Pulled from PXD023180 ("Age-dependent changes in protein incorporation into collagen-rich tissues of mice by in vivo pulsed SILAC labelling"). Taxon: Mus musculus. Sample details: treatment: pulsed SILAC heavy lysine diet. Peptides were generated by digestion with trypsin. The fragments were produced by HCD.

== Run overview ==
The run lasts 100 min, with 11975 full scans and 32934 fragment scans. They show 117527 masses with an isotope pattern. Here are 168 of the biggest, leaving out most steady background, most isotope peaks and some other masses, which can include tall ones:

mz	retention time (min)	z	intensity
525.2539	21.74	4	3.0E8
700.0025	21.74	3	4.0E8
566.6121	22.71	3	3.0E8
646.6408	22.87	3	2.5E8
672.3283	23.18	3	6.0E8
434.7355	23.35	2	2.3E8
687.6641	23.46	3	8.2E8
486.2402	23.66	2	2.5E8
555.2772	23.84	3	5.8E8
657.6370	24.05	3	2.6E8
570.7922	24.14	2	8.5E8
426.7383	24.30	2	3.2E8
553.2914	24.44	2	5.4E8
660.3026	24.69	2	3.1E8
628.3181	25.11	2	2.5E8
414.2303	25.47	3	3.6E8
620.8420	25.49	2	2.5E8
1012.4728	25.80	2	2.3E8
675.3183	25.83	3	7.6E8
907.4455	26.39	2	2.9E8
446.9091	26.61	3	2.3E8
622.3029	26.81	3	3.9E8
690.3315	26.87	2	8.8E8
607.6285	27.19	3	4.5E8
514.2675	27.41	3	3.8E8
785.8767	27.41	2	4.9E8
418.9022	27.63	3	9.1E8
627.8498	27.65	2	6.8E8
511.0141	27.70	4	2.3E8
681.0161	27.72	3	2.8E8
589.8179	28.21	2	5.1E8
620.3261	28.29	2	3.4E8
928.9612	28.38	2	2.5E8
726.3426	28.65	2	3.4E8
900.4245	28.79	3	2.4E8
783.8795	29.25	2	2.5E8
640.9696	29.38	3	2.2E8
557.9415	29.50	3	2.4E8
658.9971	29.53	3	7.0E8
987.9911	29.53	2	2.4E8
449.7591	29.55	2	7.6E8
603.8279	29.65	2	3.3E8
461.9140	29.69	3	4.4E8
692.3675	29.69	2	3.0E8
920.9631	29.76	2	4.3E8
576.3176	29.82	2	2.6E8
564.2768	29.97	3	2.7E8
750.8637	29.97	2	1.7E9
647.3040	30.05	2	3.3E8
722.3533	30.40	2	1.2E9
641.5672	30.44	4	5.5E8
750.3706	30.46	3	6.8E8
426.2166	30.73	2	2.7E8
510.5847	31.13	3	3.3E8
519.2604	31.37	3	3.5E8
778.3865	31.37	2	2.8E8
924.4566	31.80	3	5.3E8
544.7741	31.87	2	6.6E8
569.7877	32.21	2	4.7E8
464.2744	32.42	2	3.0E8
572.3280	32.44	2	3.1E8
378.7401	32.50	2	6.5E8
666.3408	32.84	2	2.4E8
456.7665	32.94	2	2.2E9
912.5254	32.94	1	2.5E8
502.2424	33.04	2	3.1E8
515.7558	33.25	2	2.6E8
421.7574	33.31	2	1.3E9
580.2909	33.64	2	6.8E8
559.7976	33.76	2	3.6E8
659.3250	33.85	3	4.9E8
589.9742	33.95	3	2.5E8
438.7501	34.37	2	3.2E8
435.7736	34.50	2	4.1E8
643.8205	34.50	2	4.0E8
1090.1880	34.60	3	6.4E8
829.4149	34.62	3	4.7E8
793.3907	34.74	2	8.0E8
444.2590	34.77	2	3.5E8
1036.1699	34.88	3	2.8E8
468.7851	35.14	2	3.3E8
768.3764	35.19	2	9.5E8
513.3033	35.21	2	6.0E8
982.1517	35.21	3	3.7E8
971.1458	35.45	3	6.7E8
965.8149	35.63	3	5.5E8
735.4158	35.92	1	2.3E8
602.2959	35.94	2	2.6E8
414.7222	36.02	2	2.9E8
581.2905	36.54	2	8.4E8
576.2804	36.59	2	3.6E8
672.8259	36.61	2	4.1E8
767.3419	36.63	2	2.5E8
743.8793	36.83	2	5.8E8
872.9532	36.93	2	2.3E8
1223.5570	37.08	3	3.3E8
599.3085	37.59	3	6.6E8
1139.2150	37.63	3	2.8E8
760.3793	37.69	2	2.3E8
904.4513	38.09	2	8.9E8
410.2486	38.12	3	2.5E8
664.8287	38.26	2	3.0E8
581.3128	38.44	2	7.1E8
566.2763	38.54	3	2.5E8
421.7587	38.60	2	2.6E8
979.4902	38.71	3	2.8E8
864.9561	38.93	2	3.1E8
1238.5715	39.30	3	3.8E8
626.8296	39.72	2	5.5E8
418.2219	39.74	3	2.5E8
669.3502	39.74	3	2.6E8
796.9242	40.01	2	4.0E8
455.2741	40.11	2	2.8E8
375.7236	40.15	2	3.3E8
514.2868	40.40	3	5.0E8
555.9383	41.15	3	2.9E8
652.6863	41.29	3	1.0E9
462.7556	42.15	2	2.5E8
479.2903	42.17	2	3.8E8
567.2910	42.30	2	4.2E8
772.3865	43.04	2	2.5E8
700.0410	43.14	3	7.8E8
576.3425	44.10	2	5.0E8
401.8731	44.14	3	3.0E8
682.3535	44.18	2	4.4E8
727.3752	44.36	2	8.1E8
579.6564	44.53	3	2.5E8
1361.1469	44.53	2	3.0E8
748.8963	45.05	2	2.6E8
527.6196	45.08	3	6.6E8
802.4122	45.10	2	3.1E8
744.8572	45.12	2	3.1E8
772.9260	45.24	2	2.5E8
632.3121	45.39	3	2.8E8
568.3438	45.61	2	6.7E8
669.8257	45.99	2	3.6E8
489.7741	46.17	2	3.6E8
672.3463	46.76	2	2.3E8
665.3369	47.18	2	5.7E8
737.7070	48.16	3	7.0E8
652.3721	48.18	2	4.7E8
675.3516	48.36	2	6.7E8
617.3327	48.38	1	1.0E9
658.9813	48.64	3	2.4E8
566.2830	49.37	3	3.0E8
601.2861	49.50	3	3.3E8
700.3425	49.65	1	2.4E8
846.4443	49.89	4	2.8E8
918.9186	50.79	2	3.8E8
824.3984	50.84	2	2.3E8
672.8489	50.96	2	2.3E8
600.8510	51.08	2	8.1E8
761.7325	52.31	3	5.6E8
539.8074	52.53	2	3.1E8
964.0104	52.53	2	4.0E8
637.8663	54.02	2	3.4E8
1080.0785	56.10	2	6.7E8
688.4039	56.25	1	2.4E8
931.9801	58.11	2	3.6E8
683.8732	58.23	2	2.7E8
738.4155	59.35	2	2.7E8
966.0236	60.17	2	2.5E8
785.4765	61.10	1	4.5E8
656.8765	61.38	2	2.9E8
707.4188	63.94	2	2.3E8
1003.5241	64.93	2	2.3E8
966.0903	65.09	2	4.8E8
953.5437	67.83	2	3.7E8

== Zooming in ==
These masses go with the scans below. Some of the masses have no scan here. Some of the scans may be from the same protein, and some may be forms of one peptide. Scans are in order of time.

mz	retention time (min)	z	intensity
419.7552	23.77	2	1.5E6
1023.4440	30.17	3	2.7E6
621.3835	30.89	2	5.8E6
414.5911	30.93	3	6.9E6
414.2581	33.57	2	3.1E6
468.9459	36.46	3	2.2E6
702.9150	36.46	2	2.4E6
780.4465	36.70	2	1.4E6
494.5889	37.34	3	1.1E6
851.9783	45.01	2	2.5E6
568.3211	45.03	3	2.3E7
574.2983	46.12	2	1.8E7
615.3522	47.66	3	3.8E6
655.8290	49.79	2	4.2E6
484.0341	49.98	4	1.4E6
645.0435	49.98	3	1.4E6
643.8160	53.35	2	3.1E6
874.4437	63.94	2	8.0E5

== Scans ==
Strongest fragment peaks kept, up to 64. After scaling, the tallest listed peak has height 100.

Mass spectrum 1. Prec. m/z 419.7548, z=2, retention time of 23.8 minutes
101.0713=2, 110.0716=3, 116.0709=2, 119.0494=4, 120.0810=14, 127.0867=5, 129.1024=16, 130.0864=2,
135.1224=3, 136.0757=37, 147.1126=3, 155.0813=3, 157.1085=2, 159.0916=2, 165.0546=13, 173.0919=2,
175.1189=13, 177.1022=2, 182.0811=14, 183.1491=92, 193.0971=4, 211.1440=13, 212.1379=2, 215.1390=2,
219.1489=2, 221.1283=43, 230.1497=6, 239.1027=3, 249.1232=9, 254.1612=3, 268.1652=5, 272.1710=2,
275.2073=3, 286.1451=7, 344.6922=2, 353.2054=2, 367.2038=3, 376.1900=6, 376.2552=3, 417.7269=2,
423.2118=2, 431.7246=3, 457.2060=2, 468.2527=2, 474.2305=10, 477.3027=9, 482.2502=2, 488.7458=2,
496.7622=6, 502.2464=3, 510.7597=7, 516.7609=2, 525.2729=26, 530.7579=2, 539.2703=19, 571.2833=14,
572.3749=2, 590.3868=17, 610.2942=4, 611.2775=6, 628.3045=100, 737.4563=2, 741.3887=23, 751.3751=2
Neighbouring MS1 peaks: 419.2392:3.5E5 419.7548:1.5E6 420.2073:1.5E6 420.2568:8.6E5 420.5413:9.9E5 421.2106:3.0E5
Shortlist:
1) TFLTTKK, 0.99
Protein: Asporin (Aspn, Q99MQ4)
Identified fragments: 221.1283 [a_2] | 590.3868 [y_5] | 129.1024 [y_1-H2O] | 120.0810 [Imm-F] | 249.1232 [b_2] | 477.3027 [y_4] | 230.1497 [y_4-H2O²⁺] | 275.2073 [y_2] | 376.2552 [y_3] | 147.1126 [y_1] | 572.3749 [y_5-H2O] | 737.4563 [y_6] | 130.0864 [y_1-NH3]

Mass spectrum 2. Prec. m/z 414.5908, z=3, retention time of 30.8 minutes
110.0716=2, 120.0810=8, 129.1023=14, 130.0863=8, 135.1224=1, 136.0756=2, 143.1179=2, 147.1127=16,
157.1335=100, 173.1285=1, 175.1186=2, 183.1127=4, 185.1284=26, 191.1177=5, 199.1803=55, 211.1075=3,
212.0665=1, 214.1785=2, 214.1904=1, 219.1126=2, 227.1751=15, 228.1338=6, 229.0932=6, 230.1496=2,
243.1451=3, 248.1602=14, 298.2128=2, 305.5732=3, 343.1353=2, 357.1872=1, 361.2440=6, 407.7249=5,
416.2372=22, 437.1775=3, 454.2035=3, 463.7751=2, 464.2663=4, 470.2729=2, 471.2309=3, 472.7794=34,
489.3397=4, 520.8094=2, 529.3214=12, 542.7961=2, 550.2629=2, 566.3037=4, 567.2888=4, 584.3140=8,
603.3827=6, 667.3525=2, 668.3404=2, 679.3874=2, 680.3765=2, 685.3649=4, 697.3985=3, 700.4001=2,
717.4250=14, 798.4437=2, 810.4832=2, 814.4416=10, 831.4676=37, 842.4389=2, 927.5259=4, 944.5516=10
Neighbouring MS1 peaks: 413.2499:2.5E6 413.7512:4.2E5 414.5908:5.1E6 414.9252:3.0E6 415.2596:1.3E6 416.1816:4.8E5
Shortlist:
1) ALILNNNKLTK, 0.99
Protein: Asporin (Aspn, Q99MQ4)
Identified fragments: 157.1335 [a_2] | 199.1803 [LI-CO internal] | 831.4676 [y_7] | 472.7794 [y_8²⁺] | 185.1284 [b_2] | 416.2372 [y_7²⁺] | 147.1127 [y_1] | 227.1751 [LI internal] | 248.1602 [y_2] | 717.4250 [y_6] | 129.1023 [y_1-H2O] | 529.3214 [y_9²⁺] | 814.4416 [y_7-NH3] | 944.5516 [y_8] | 130.0863 [y_1-NH3] | 229.0932 [NN internal] | 361.2440 [y_3] | 228.1338 [LN internal] | 603.3827 [y_5] | 407.7249 [y_7-NH3²⁺] | 464.2663 [y_8-NH3²⁺] | 927.5259 [y_8-NH3] | 489.3397 [y_4] | 471.2309 [NNNK internal] | 243.1451 [NK internal] | 700.4001 [y_6-NH3] | 298.2128 [b_3] | 230.1496 [y_2-H2O] | 463.7751 [y_8-H2O²⁺] | 470.2729 [NNKL internal] | 520.8094 [y_9-NH3²⁺] | 343.1353 [NNN internal] | 357.1872 [NNK internal]

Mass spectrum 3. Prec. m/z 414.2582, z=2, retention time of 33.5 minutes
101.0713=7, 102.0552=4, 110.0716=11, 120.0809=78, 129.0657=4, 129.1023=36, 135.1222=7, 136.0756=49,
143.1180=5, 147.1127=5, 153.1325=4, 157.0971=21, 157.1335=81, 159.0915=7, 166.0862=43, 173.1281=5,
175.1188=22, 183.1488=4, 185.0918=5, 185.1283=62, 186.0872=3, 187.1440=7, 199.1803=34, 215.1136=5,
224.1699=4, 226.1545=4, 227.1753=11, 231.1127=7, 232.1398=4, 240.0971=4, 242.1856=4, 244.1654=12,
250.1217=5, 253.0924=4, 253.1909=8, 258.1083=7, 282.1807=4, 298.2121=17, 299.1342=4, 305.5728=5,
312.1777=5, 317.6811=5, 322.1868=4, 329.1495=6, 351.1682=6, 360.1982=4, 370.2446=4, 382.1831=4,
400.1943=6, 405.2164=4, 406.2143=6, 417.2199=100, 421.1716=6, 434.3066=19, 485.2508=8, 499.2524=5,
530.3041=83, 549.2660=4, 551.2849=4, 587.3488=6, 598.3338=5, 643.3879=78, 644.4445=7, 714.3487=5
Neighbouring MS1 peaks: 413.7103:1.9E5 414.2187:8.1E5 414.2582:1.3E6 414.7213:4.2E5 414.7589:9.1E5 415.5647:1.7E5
Shortlist:
1) ALLIGQGR, 0.99
Protein: Insulin-like growth factor-binding protein 6 (Igfbp6, P47880)
Identified fragments: 417.2199 [y_4] | 530.3041 [y_5] | 157.1335 [a_2] | 643.3879 [y_6] | 185.1283 [b_2] | 199.1803 [LL-CO internal] | 175.1188 [y_1] | 298.2121 [b_3] | 227.1753 [LL internal] | 101.0713 [Imm-Q] | 400.1943 [y_4-NH3] | 215.1136 [y_2-NH3] | 232.1398 [y_2] | 360.1982 [y_3] | 186.0872 [GQ internal]

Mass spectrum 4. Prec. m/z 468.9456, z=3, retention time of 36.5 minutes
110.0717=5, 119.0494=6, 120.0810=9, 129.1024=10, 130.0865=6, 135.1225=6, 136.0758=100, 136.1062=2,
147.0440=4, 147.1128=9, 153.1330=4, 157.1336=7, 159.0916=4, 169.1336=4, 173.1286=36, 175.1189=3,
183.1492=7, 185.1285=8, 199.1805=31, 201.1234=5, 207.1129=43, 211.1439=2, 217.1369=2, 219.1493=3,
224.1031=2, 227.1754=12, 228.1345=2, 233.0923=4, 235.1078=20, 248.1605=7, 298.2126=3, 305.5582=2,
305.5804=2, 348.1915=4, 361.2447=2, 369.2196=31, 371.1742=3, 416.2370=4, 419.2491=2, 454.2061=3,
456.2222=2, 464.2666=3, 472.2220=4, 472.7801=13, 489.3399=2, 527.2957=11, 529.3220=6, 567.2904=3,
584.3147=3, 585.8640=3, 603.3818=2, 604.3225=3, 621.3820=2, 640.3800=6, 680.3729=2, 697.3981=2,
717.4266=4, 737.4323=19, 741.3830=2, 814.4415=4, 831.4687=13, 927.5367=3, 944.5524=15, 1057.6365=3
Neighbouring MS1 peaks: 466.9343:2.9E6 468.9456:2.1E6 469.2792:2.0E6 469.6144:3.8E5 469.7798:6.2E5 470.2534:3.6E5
Compared with scan 2, the neutral mass is about 163.06 Da heavier. The peaks in common include that scan's y_4, y_5, y_6, y_7, y_7²⁺, y_8, y_8²⁺ and y_9²⁺. Shifted by that mass: that scan's b_2 to 348.1915 (b_3 here).
Shortlist:
1) YALILNNNKLTK, 0.99
Protein: Asporin (Aspn, Q99MQ4)
Identified fragments: 136.0758 [Imm-Y] | 207.1129 [a_2] | 199.1805 [LI-CO internal] | 235.1078 [b_2] | 944.5524 [y_8] | 831.4687 [y_7] | 472.7801 [y_8²⁺] | 227.1754 [LI internal] | 129.1024 [y_1-H2O] | 147.1128 [y_1] | 185.1285 [AL internal] | 157.1336 [AL-CO internal] | 248.1605 [y_2] | 529.3220 [y_9²⁺] | 130.0865 [y_1-NH3] | 717.4266 [y_6] | 814.4415 [y_7-NH3] | 416.2370 [y_7²⁺] | 348.1915 [b_3] | 585.8640 [y_10²⁺] | 298.2126 [ALI internal] | 1057.6365 [y_9] | 464.2666 [y_8-NH3²⁺] | 228.1345 [LN internal] | 603.3818 [y_5] | 361.2447 [y_3] | 489.3399 [y_4] | 621.3820 [y_11²⁺] | 456.2222 [LNNN internal]

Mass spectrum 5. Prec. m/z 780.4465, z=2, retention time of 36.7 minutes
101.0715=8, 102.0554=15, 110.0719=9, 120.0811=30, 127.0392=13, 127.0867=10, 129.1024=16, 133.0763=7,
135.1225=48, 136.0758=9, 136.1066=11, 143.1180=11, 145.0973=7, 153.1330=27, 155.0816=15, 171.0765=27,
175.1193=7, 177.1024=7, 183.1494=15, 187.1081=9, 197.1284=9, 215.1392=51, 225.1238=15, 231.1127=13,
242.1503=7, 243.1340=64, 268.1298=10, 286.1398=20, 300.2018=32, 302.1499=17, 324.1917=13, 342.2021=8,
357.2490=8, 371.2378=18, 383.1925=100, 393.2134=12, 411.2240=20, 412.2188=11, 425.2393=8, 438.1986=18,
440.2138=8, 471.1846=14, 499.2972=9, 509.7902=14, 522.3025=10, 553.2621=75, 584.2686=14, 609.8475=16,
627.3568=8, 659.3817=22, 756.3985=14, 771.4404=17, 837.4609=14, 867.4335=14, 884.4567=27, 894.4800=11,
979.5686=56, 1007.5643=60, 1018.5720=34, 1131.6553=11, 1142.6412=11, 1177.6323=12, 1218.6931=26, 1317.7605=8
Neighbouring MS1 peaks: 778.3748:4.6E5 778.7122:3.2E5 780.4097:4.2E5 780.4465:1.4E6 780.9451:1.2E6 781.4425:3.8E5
Shortlist:
1) ELVSLK[Label:13C(6)]QEQQAFK[Label:13C(6)], 0.99
Protein: Cytoskeleton-associated protein 4 (Ckap4, Q8BMK4)
Identified fragments: 243.1340 [b_2] | 215.1392 [a_2] | 135.1225 [y_1-H2O] | 1018.5720 [y_8] | 300.2018 [y_2] | 120.0811 [Imm-F] | 884.4567 [y_7] | 153.1330 [y_1] | 1218.6931 [y_10] | 659.3817 [y_11²⁺] | 411.2240 [b_4-H2O] | 371.2378 [y_3] | 771.4404 [precursor-H2O²⁺] | 609.8475 [y_10²⁺] | 102.0554 [a_1] | 225.1238 [b_2-H2O] | 867.4335 [y_7-NH3] | 509.7902 [y_8²⁺] | 756.3985 [y_6] | 324.1917 [b_3-H2O] | 1131.6553 [y_9] | 136.1066 [y_1-NH3] | 499.2972 [y_4] | 187.1081 [VS internal] | 627.3568 [y_5] | 1317.7605 [y_11] | 342.2021 [b_3] | 101.0715 [Imm-Q]

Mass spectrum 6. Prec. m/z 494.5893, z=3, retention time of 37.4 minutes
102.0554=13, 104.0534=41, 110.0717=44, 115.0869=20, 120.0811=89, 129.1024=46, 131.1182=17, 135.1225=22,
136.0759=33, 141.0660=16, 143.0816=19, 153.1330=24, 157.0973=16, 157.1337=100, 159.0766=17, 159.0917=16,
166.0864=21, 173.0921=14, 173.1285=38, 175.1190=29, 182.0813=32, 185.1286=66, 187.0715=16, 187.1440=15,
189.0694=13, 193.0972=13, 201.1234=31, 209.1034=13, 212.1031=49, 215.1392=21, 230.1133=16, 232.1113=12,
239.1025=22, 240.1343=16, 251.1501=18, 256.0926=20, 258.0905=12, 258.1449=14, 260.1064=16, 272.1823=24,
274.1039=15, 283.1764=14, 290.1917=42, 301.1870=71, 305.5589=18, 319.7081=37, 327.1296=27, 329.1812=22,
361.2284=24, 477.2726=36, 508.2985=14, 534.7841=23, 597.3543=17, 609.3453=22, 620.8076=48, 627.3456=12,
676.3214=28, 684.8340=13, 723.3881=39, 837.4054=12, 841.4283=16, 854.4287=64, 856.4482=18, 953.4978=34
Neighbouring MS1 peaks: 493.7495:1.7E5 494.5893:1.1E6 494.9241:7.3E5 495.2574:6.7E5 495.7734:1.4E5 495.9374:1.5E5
Shortlist:
1) LAADGTVMNTFAHK[Label:13C(6)], 0.99
Protein: Heat shock protein beta-7 (Hspb7, P35385)
Identified fragments: 157.1337 [a_2] | 120.0811 [Imm-F] | 185.1286 [b_2] | 854.4287 [y_7] | 110.0717 [Imm-H] | 290.1917 [y_2] | 104.0534 [Imm-M] | 723.3881 [y_6] | 953.4978 [y_8] | 676.3214 [y_13-NH3²⁺] | 272.1823 [y_2-H2O] | 153.1330 [y_1] | 361.2284 [y_3] | 135.1225 [y_1-H2O] | 609.3453 [y_5] | 256.0926 [DGT-H2O internal] | 240.1343 [GTV-H2O internal] | 274.1039 [DGT internal] | 508.2985 [y_4] | 258.1449 [GTV internal] | 684.8340 [y_13²⁺] | 837.4054 [y_7-NH3]

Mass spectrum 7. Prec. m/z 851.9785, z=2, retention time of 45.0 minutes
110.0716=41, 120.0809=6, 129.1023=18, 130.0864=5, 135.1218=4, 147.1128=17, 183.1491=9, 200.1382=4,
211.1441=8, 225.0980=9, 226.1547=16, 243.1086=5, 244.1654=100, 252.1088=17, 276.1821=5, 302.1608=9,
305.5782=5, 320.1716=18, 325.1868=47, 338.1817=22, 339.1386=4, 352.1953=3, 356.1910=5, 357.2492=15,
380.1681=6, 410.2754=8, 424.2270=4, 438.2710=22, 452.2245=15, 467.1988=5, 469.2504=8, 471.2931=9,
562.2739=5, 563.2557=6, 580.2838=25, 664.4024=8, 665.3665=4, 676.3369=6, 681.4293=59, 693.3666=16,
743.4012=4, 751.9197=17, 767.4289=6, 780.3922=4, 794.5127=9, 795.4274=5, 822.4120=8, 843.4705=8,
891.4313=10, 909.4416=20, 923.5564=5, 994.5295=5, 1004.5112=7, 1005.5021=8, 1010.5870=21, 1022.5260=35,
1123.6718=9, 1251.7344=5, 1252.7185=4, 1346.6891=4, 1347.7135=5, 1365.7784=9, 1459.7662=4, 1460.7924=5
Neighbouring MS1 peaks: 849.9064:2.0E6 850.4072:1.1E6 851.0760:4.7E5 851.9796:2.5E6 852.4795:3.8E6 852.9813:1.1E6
Shortlist:
1) LSHNQLSEIPLNLPK, 0.99
Protein: Asporin (Aspn, Q99MQ4)
Identified fragments: 244.1654 [y_2] | 681.4293 [y_6] | 325.1868 [PLN internal] | 110.0716 [Imm-H] | 1022.5260 [b_9] | 580.2838 [b_5] | 438.2710 [IPLN internal] | 338.1817 [b_3] | 1010.5870 [y_9] | 909.4416 [b_8] | 320.1716 [b_3-H2O] | 129.1023 [y_1-H2O] | 751.9197 [y_13²⁺] | 252.1088 [HN internal] | 147.1128 [y_1] | 226.1547 [y_2-H2O] | 693.3666 [b_6] | 452.2245 [b_4] | 357.2492 [y_3] | 891.4313 [b_8-H2O] | 1123.6718 [y_10] | 225.0980 [SH internal] | 1365.7784 [y_12] | 471.2931 [y_4] | 794.5127 [y_7] | 183.1491 [IP-CO internal] | 664.4024 [y_6-NH3] | 211.1441 [IP internal] | 1005.5021 [b_9-NH3] | 843.4705 [precursor-NH3²⁺] | 1004.5112 [b_9-H2O] | 676.3369 [b_6-NH3] | 563.2557 [b_5-NH3] | 380.1681 [HNQ internal] | 130.0864 [y_1-NH3] | 356.1910 [NQL internal] | 243.1086 [NQ internal] | 1251.7344 [y_11] | 923.5564 [y_8] | 562.2739 [b_5-H2O] | 994.5295 [a_9] | 467.1988 [SHNQ internal] | 424.2270 [a_4] | 339.1386 [SHN internal] | 743.4012 [y_13-NH3²⁺] | 780.3922 [b_7]

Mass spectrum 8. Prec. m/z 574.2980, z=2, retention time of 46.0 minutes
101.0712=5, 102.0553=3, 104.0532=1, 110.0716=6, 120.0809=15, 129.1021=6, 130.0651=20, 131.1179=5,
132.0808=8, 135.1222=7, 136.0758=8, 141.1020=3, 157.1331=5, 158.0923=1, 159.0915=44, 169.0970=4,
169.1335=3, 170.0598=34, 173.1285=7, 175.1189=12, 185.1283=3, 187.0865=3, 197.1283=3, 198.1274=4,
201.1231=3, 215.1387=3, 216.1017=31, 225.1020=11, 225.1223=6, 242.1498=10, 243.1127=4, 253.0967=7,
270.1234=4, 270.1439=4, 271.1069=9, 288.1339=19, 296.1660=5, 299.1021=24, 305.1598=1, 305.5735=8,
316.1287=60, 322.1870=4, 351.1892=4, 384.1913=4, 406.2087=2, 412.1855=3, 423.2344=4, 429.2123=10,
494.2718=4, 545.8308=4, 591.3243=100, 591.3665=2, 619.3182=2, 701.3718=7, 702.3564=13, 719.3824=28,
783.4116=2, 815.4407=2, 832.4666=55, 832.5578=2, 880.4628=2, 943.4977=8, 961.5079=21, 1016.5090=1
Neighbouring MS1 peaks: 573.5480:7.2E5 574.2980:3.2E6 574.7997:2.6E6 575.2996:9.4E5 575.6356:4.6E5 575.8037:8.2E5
Shortlist:
1) WEIQPATFR, 0.99
Protein: Asporin (Aspn, Q99MQ4)
Identified fragments: 591.3243 [y_5] | 316.1287 [b_2] | 832.4666 [y_7] | 159.0915 [Imm-W] | 719.3824 [y_6] | 961.5079 [y_8] | 288.1339 [a_2] | 120.0809 [Imm-F] | 702.3564 [y_6-NH3] | 175.1189 [y_1] | 429.2123 [b_3] | 242.1498 [IQ internal] | 943.4977 [y_8-H2O] | 701.3718 [y_6-H2O] | 101.0712 [Imm-Q] | 296.1660 [y_5²⁺] | 169.0970 [PA internal] | 270.1439 [PAT internal] | 351.1892 [y_6-H2O²⁺] | 423.2344 [y_3] | 494.2718 [y_4] | 322.1870 [y_2] | 141.1020 [PA-CO internal] | 102.0553 [Imm-E] | 815.4407 [y_7-NH3] | 406.2087 [y_3-NH3] | 305.1598 [y_2-NH3] | 158.0923 [y_1-NH3]

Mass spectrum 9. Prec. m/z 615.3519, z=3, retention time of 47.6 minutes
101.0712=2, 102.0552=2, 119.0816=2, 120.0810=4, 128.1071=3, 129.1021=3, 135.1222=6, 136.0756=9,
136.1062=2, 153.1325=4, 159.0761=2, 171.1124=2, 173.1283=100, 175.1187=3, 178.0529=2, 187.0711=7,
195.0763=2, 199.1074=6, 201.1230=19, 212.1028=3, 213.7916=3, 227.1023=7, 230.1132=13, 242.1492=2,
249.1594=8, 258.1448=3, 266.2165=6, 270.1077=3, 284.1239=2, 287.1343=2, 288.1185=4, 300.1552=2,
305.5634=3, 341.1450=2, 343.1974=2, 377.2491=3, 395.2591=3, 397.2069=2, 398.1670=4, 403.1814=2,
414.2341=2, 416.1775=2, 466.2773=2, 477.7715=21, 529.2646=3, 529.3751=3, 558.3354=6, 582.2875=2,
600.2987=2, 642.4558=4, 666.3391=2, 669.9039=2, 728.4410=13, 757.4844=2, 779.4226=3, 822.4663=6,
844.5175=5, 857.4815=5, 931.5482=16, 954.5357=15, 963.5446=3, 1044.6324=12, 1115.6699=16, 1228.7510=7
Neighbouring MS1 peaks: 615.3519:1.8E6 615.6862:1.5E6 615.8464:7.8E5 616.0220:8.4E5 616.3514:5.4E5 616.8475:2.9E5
Shortlist:
1) SLGETQLALSSDLK[Label:13C(6)]ELK[Label:13C(6)], 0.99
Protein: Cytoskeleton-associated protein 4 (Ckap4, Q8BMK4)
Identified fragments: 173.1283 [a_2] | 201.1230 [b_2] | 1115.6699 [y_10] | 931.5482 [y_8] | 230.1132 [TQ internal] | 1044.6324 [y_9] | 187.0711 [GE internal] | 1228.7510 [y_11] | 558.3354 [y_10²⁺] | 822.4663 [y_15²⁺] | 266.2165 [y_2] | 135.1222 [y_1-H2O] | 844.5175 [y_7] | 642.4558 [y_5] | 153.1325 [y_1] | 288.1185 [GET internal] | 258.1448 [b_3] | 529.3751 [y_4] | 377.2491 [y_3-H2O] | 212.1028 [TQ-H2O internal] | 270.1077 [GET-H2O internal] | 395.2591 [y_3] | 242.1492 [QL internal] | 343.1974 [TQL internal] | 101.0712 [Imm-Q] | 102.0552 [Imm-E] | 136.1062 [y_1-NH3] | 414.2341 [TQLA internal] | 159.0761 [GE-CO internal] | 669.9039 [y_12-H2O²⁺] | 416.1775 [GETQ internal] | 171.1124 [LG internal] | 300.1552 [LGE internal] | 757.4844 [y_6] | 466.2773 [y_8²⁺] | 403.1814 [LSSD internal]

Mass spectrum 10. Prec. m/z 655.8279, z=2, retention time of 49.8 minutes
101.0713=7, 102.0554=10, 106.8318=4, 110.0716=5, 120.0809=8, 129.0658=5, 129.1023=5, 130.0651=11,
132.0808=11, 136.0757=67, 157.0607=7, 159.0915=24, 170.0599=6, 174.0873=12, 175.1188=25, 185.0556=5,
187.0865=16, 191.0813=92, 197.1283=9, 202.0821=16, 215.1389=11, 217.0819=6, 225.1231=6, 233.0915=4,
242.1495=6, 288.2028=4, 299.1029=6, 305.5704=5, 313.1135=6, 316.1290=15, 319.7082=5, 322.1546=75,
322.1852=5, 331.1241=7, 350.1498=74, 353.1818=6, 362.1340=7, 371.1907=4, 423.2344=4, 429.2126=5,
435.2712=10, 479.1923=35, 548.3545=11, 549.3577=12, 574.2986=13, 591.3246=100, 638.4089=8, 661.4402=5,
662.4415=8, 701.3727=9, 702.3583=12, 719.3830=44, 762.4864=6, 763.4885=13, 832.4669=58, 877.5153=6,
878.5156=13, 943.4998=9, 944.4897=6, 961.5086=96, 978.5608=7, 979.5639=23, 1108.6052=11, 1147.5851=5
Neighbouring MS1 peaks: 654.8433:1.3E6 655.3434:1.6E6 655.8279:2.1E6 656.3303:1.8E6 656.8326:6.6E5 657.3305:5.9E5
Compared with scan 8, the neutral mass is about 163.06 Da heavier. Shared peaks include scan 8's y_1, y_2, y_3, y_5, y_6, y_7 and y_8. Moved by the same mass: that scan's b_2 to 479.1923 (b_3 here).
Shortlist:
1) YWEIQPATFR, 0.99
Protein: Asporin (Aspn, Q99MQ4)
Identified fragments: 591.3246 [y_5] | 961.5086 [y_8] | 322.1546 [a_2] | 350.1498 [b_2] | 136.0757 [Imm-Y] | 832.4669 [y_7] | 719.3830 [y_6] | 479.1923 [b_3] | 175.1188 [y_1] | 159.0915 [Imm-W] | 316.1290 [WE internal] | 574.2986 [y_9²⁺] | 702.3583 [y_6-NH3] | 102.0554 [Imm-E] | 943.4998 [y_8-H2O] | 701.3727 [y_6-H2O] | 120.0809 [Imm-F] | 101.0713 [Imm-Q] | 353.1818 [EIQ-H2O internal] | 242.1495 [IQ internal] | 944.4897 [y_8-NH3] | 429.2126 [WEI internal] | 322.1852 [y_2] | 1147.5851 [y_9] | 423.2344 [y_3] | 371.1907 [EIQ internal]
Probable second peptide in the scan: NSETDTIIFIR [z=2] - 202.0821 [b_2] | 288.2028 [y_2] | 331.1241 [b_3] | 435.2712 [y_3] | 548.3545 [y_4] | 661.4402 [y_5] | 762.4864 [y_6] | 877.5153 [y_7] | 978.5608 [y_8]

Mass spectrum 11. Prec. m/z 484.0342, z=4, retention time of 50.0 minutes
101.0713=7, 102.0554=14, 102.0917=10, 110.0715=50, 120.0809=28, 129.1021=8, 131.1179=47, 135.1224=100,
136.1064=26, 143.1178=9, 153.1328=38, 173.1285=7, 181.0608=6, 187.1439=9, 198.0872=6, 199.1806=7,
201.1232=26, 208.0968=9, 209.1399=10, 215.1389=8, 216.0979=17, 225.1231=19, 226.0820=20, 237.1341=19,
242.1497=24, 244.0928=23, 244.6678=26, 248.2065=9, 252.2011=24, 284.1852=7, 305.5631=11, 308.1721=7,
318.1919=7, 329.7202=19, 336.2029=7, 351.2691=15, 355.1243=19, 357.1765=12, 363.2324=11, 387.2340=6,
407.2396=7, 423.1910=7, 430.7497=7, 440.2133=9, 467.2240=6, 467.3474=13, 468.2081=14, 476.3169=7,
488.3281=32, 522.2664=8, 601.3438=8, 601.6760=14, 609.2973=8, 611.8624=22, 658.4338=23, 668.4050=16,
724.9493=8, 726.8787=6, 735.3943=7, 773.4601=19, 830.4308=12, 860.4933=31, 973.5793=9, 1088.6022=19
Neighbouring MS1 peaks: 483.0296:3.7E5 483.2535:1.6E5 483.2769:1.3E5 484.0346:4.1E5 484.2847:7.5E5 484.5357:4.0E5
Shortlist:
1) LQNEILK[Label:13C(6)]DLSDGIHVVK[Label:13C(6)], 0.99
Protein: Cytoskeleton-associated protein 4 (Ckap4, Q8BMK4)
Identified fragments: 135.1224 [y_1-H2O] | 110.0715 [Imm-H] | 153.1328 [y_1] | 488.3281 [y_4] | 860.4933 [y_8] | 136.1064 [y_1-NH3] | 201.1232 [LS internal] | 244.6678 [y_4²⁺] | 242.1497 [b_2] | 252.2011 [y_2] | 658.4338 [y_6] | 244.0928 [NE internal] | 611.8624 [y_11²⁺] | 226.0820 [NE-H2O internal] | 1088.6022 [y_10] | 237.1341 [HV internal] | 225.1231 [b_2-NH3] | 329.7202 [y_6²⁺] | 773.4601 [y_7] | 216.0979 [NE-CO internal] | 668.4050 [y_12²⁺] | 351.2691 [y_3] | 468.2081 [b_4-NH3] | 102.0554 [Imm-E] | 357.1765 [NEI internal] | 363.2324 [LK[Label:13C(6)]D internal] | 209.1399 [HV-CO internal] | 248.2065 [LK[Label:13C(6)] internal] | 973.5793 [y_9] | 724.9493 [y_13²⁺] | 407.2396 [GIHV internal] | 336.2029 [HVV internal] | 101.0713 [Imm-Q] | 308.1721 [GIH internal] | 173.1285 [LS-CO internal] | 476.3169 [ILK[Label:13C(6)]D internal] | 430.7497 [y_8²⁺] | 387.2340 [y_7²⁺] | 467.2240 [b_4-H2O]

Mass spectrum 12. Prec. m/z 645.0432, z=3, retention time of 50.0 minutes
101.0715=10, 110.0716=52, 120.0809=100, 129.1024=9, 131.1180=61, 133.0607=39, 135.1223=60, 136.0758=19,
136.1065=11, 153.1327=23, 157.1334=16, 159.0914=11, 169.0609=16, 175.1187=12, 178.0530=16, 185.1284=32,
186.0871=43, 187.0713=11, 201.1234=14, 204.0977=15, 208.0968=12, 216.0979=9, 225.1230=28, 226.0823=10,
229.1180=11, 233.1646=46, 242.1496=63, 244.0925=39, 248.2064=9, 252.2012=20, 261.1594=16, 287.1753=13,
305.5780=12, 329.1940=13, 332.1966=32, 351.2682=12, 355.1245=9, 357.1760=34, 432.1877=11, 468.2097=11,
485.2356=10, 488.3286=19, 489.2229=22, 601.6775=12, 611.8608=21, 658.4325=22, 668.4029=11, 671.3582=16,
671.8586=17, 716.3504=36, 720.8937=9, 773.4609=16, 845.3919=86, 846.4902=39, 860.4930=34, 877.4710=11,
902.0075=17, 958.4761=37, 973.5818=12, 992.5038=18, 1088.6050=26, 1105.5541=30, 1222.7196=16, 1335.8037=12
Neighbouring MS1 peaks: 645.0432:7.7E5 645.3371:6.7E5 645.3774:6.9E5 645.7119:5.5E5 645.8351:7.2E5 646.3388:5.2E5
Same neutral mass as scan 11, at another charge and at about the same time. Shared peaks include scan 11's y_4, y_6, y_7, y_8, y_9, y_10, y_11²⁺ and y_12²⁺.
Shortlist:
1) LQNEILK[Label:13C(6)]DLSDGIHVVK[Label:13C(6)], 0.99
Protein: Cytoskeleton-associated protein 4 (Ckap4, Q8BMK4)
Identified fragments: 242.1496 [b_2] | 135.1223 [y_1-H2O] | 110.0716 [Imm-H] | 846.4902 [y_15²⁺] | 357.1760 [NEI internal] | 860.4930 [y_8] | 225.1230 [b_2-NH3] | 1088.6050 [y_10] | 153.1327 [y_1] | 658.4325 [y_6] | 611.8608 [y_11²⁺] | 252.2012 [y_2] | 488.3286 [y_4] | 902.0075 [y_16-NH3²⁺] | 773.4609 [y_7] | 1222.7196 [y_11] | 973.5818 [y_9] | 1335.8037 [y_12] | 351.2682 [y_3] | 136.1065 [y_1-NH3] | 668.4029 [y_12²⁺] | 468.2097 [b_4-NH3] | 485.2356 [b_4] | 101.0715 [Imm-Q]

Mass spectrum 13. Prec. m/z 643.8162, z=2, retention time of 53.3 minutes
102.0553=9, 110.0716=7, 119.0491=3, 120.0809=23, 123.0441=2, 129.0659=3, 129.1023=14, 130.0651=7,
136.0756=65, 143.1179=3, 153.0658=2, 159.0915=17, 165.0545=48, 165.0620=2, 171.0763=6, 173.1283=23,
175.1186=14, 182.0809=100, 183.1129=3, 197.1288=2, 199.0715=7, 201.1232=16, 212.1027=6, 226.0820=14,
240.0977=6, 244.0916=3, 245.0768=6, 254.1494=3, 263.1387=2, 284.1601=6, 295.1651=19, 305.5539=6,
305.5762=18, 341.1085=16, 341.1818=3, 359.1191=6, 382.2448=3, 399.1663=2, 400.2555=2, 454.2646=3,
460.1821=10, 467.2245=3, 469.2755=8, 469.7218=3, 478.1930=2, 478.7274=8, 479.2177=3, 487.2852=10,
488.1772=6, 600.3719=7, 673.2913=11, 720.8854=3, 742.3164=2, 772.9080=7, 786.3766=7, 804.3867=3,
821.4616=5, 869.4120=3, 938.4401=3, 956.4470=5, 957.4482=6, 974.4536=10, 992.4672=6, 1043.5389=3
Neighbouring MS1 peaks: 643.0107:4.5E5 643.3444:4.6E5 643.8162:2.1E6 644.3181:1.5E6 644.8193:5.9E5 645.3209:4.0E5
Shortlist:
1) ENDFKGLTSLY, 0.99
Protein: Asporin (Aspn, Q99MQ4)
Identified fragments: 182.0809 [y_1] | 136.0756 [Imm-Y] | 120.0809 [Imm-F] | 173.1283 [SL-CO internal] | 295.1651 [y_2] | 341.1085 [b_3-H2O] | 201.1232 [SL internal] | 226.0820 [b_2-H2O] | 673.2913 [b_6-H2O] | 974.4536 [b_9-H2O] | 102.0553 [a_1] | 786.3766 [b_7-H2O] | 488.1772 [b_4-H2O] | 359.1191 [b_3] | 992.4672 [b_9] | 244.0916 [b_2] | 1043.5389 [y_9] | 804.3867 [b_7] | 183.1129 [SL-H2O internal] | 400.2555 [KGLT internal]

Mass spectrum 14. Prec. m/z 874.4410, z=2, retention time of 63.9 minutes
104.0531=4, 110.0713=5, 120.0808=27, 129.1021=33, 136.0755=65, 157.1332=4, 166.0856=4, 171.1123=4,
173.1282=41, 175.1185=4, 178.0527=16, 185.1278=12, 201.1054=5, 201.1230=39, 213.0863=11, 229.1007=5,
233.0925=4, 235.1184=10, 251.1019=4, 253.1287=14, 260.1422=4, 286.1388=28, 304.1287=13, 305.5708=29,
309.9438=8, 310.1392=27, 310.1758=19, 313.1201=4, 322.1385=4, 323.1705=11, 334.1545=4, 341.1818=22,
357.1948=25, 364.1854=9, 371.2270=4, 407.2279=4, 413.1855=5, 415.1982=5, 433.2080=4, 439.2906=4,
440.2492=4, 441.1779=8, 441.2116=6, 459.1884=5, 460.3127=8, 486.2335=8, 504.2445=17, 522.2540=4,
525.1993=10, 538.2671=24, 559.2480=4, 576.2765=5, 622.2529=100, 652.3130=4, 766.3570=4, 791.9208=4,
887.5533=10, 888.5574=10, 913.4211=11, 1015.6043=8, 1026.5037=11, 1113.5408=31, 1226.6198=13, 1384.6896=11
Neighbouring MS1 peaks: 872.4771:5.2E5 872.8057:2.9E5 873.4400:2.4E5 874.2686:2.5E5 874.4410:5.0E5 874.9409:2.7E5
Shortlist:
1) SLYSAISLFNNPMKY, 0.99
Protein: Asporin (Aspn, Q99MQ4)
Identified fragments: 136.0755 [Imm-Y] | 173.1282 [a_2] | 201.1230 [b_2] | 1113.5408 [y_9] | 120.0808 [Imm-F] | 357.1948 [PMK internal] | 538.2671 [y_4] | 310.1758 [y_2] | 504.2445 [b_5-H2O] | 304.1287 [YSA-H2O internal] | 1226.6198 [y_10] | 913.4211 [y_7] | 1026.5037 [y_8] | 1384.6896 [y_12] | 364.1854 [b_3] | 441.2116 [y_3] | 522.2540 [b_5] | 766.3570 [y_6] | 652.3130 [y_5] | 322.1385 [YSA internal] | 433.2080 [b_4-H2O] | 104.0531 [Imm-M]

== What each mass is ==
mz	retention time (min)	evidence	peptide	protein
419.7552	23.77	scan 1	TFLTTKK	Aspn
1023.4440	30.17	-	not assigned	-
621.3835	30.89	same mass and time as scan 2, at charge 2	ALILNNNKLTK	Aspn
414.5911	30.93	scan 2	ALILNNNKLTK	Aspn
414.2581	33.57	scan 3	ALLIGQGR	Igfbp6
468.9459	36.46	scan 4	YALILNNNKLTK	Aspn
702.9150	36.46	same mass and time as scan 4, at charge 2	YALILNNNKLTK	Aspn
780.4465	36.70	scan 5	ELVSLK[Label:13C(6)]QEQQAFK[Label:13C(6)]	Ckap4
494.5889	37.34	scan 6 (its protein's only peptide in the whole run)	LAADGTVMNTFAHK[Label:13C(6)]	Hspb7 (rests on one peptide)
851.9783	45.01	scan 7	LSHNQLSEIPLNLPK	Aspn
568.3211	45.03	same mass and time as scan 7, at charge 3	LSHNQLSEIPLNLPK	Aspn
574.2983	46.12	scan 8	WEIQPATFR	Aspn
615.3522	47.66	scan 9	SLGETQLALSSDLK[Label:13C(6)]ELK[Label:13C(6)]	Ckap4
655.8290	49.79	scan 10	YWEIQPATFR	Aspn
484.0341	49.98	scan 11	LQNEILK[Label:13C(6)]DLSDGIHVVK[Label:13C(6)]	Ckap4
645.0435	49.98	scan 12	LQNEILK[Label:13C(6)]DLSDGIHVVK[Label:13C(6)]	Ckap4
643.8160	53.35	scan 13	ENDFKGLTSLY	Aspn
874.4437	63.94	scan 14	SLYSAISLFNNPMKY	Aspn

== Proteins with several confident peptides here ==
- Scans 1, 2, 4, 7, 8, 10, 13 and 14: 8 peptides of Asporin (Aspn, Q99MQ4). These scans cover residues 112-133, 138-144, 150-164 and 335-358 of its 373 residues.
- Scans 5, 9, 11 and 12: 3 peptides of Cytoskeleton-associated protein 4 (Ckap4, Q8BMK4). These scans cover residues 186-202, 307-319 and 450-466 of its 575 residues.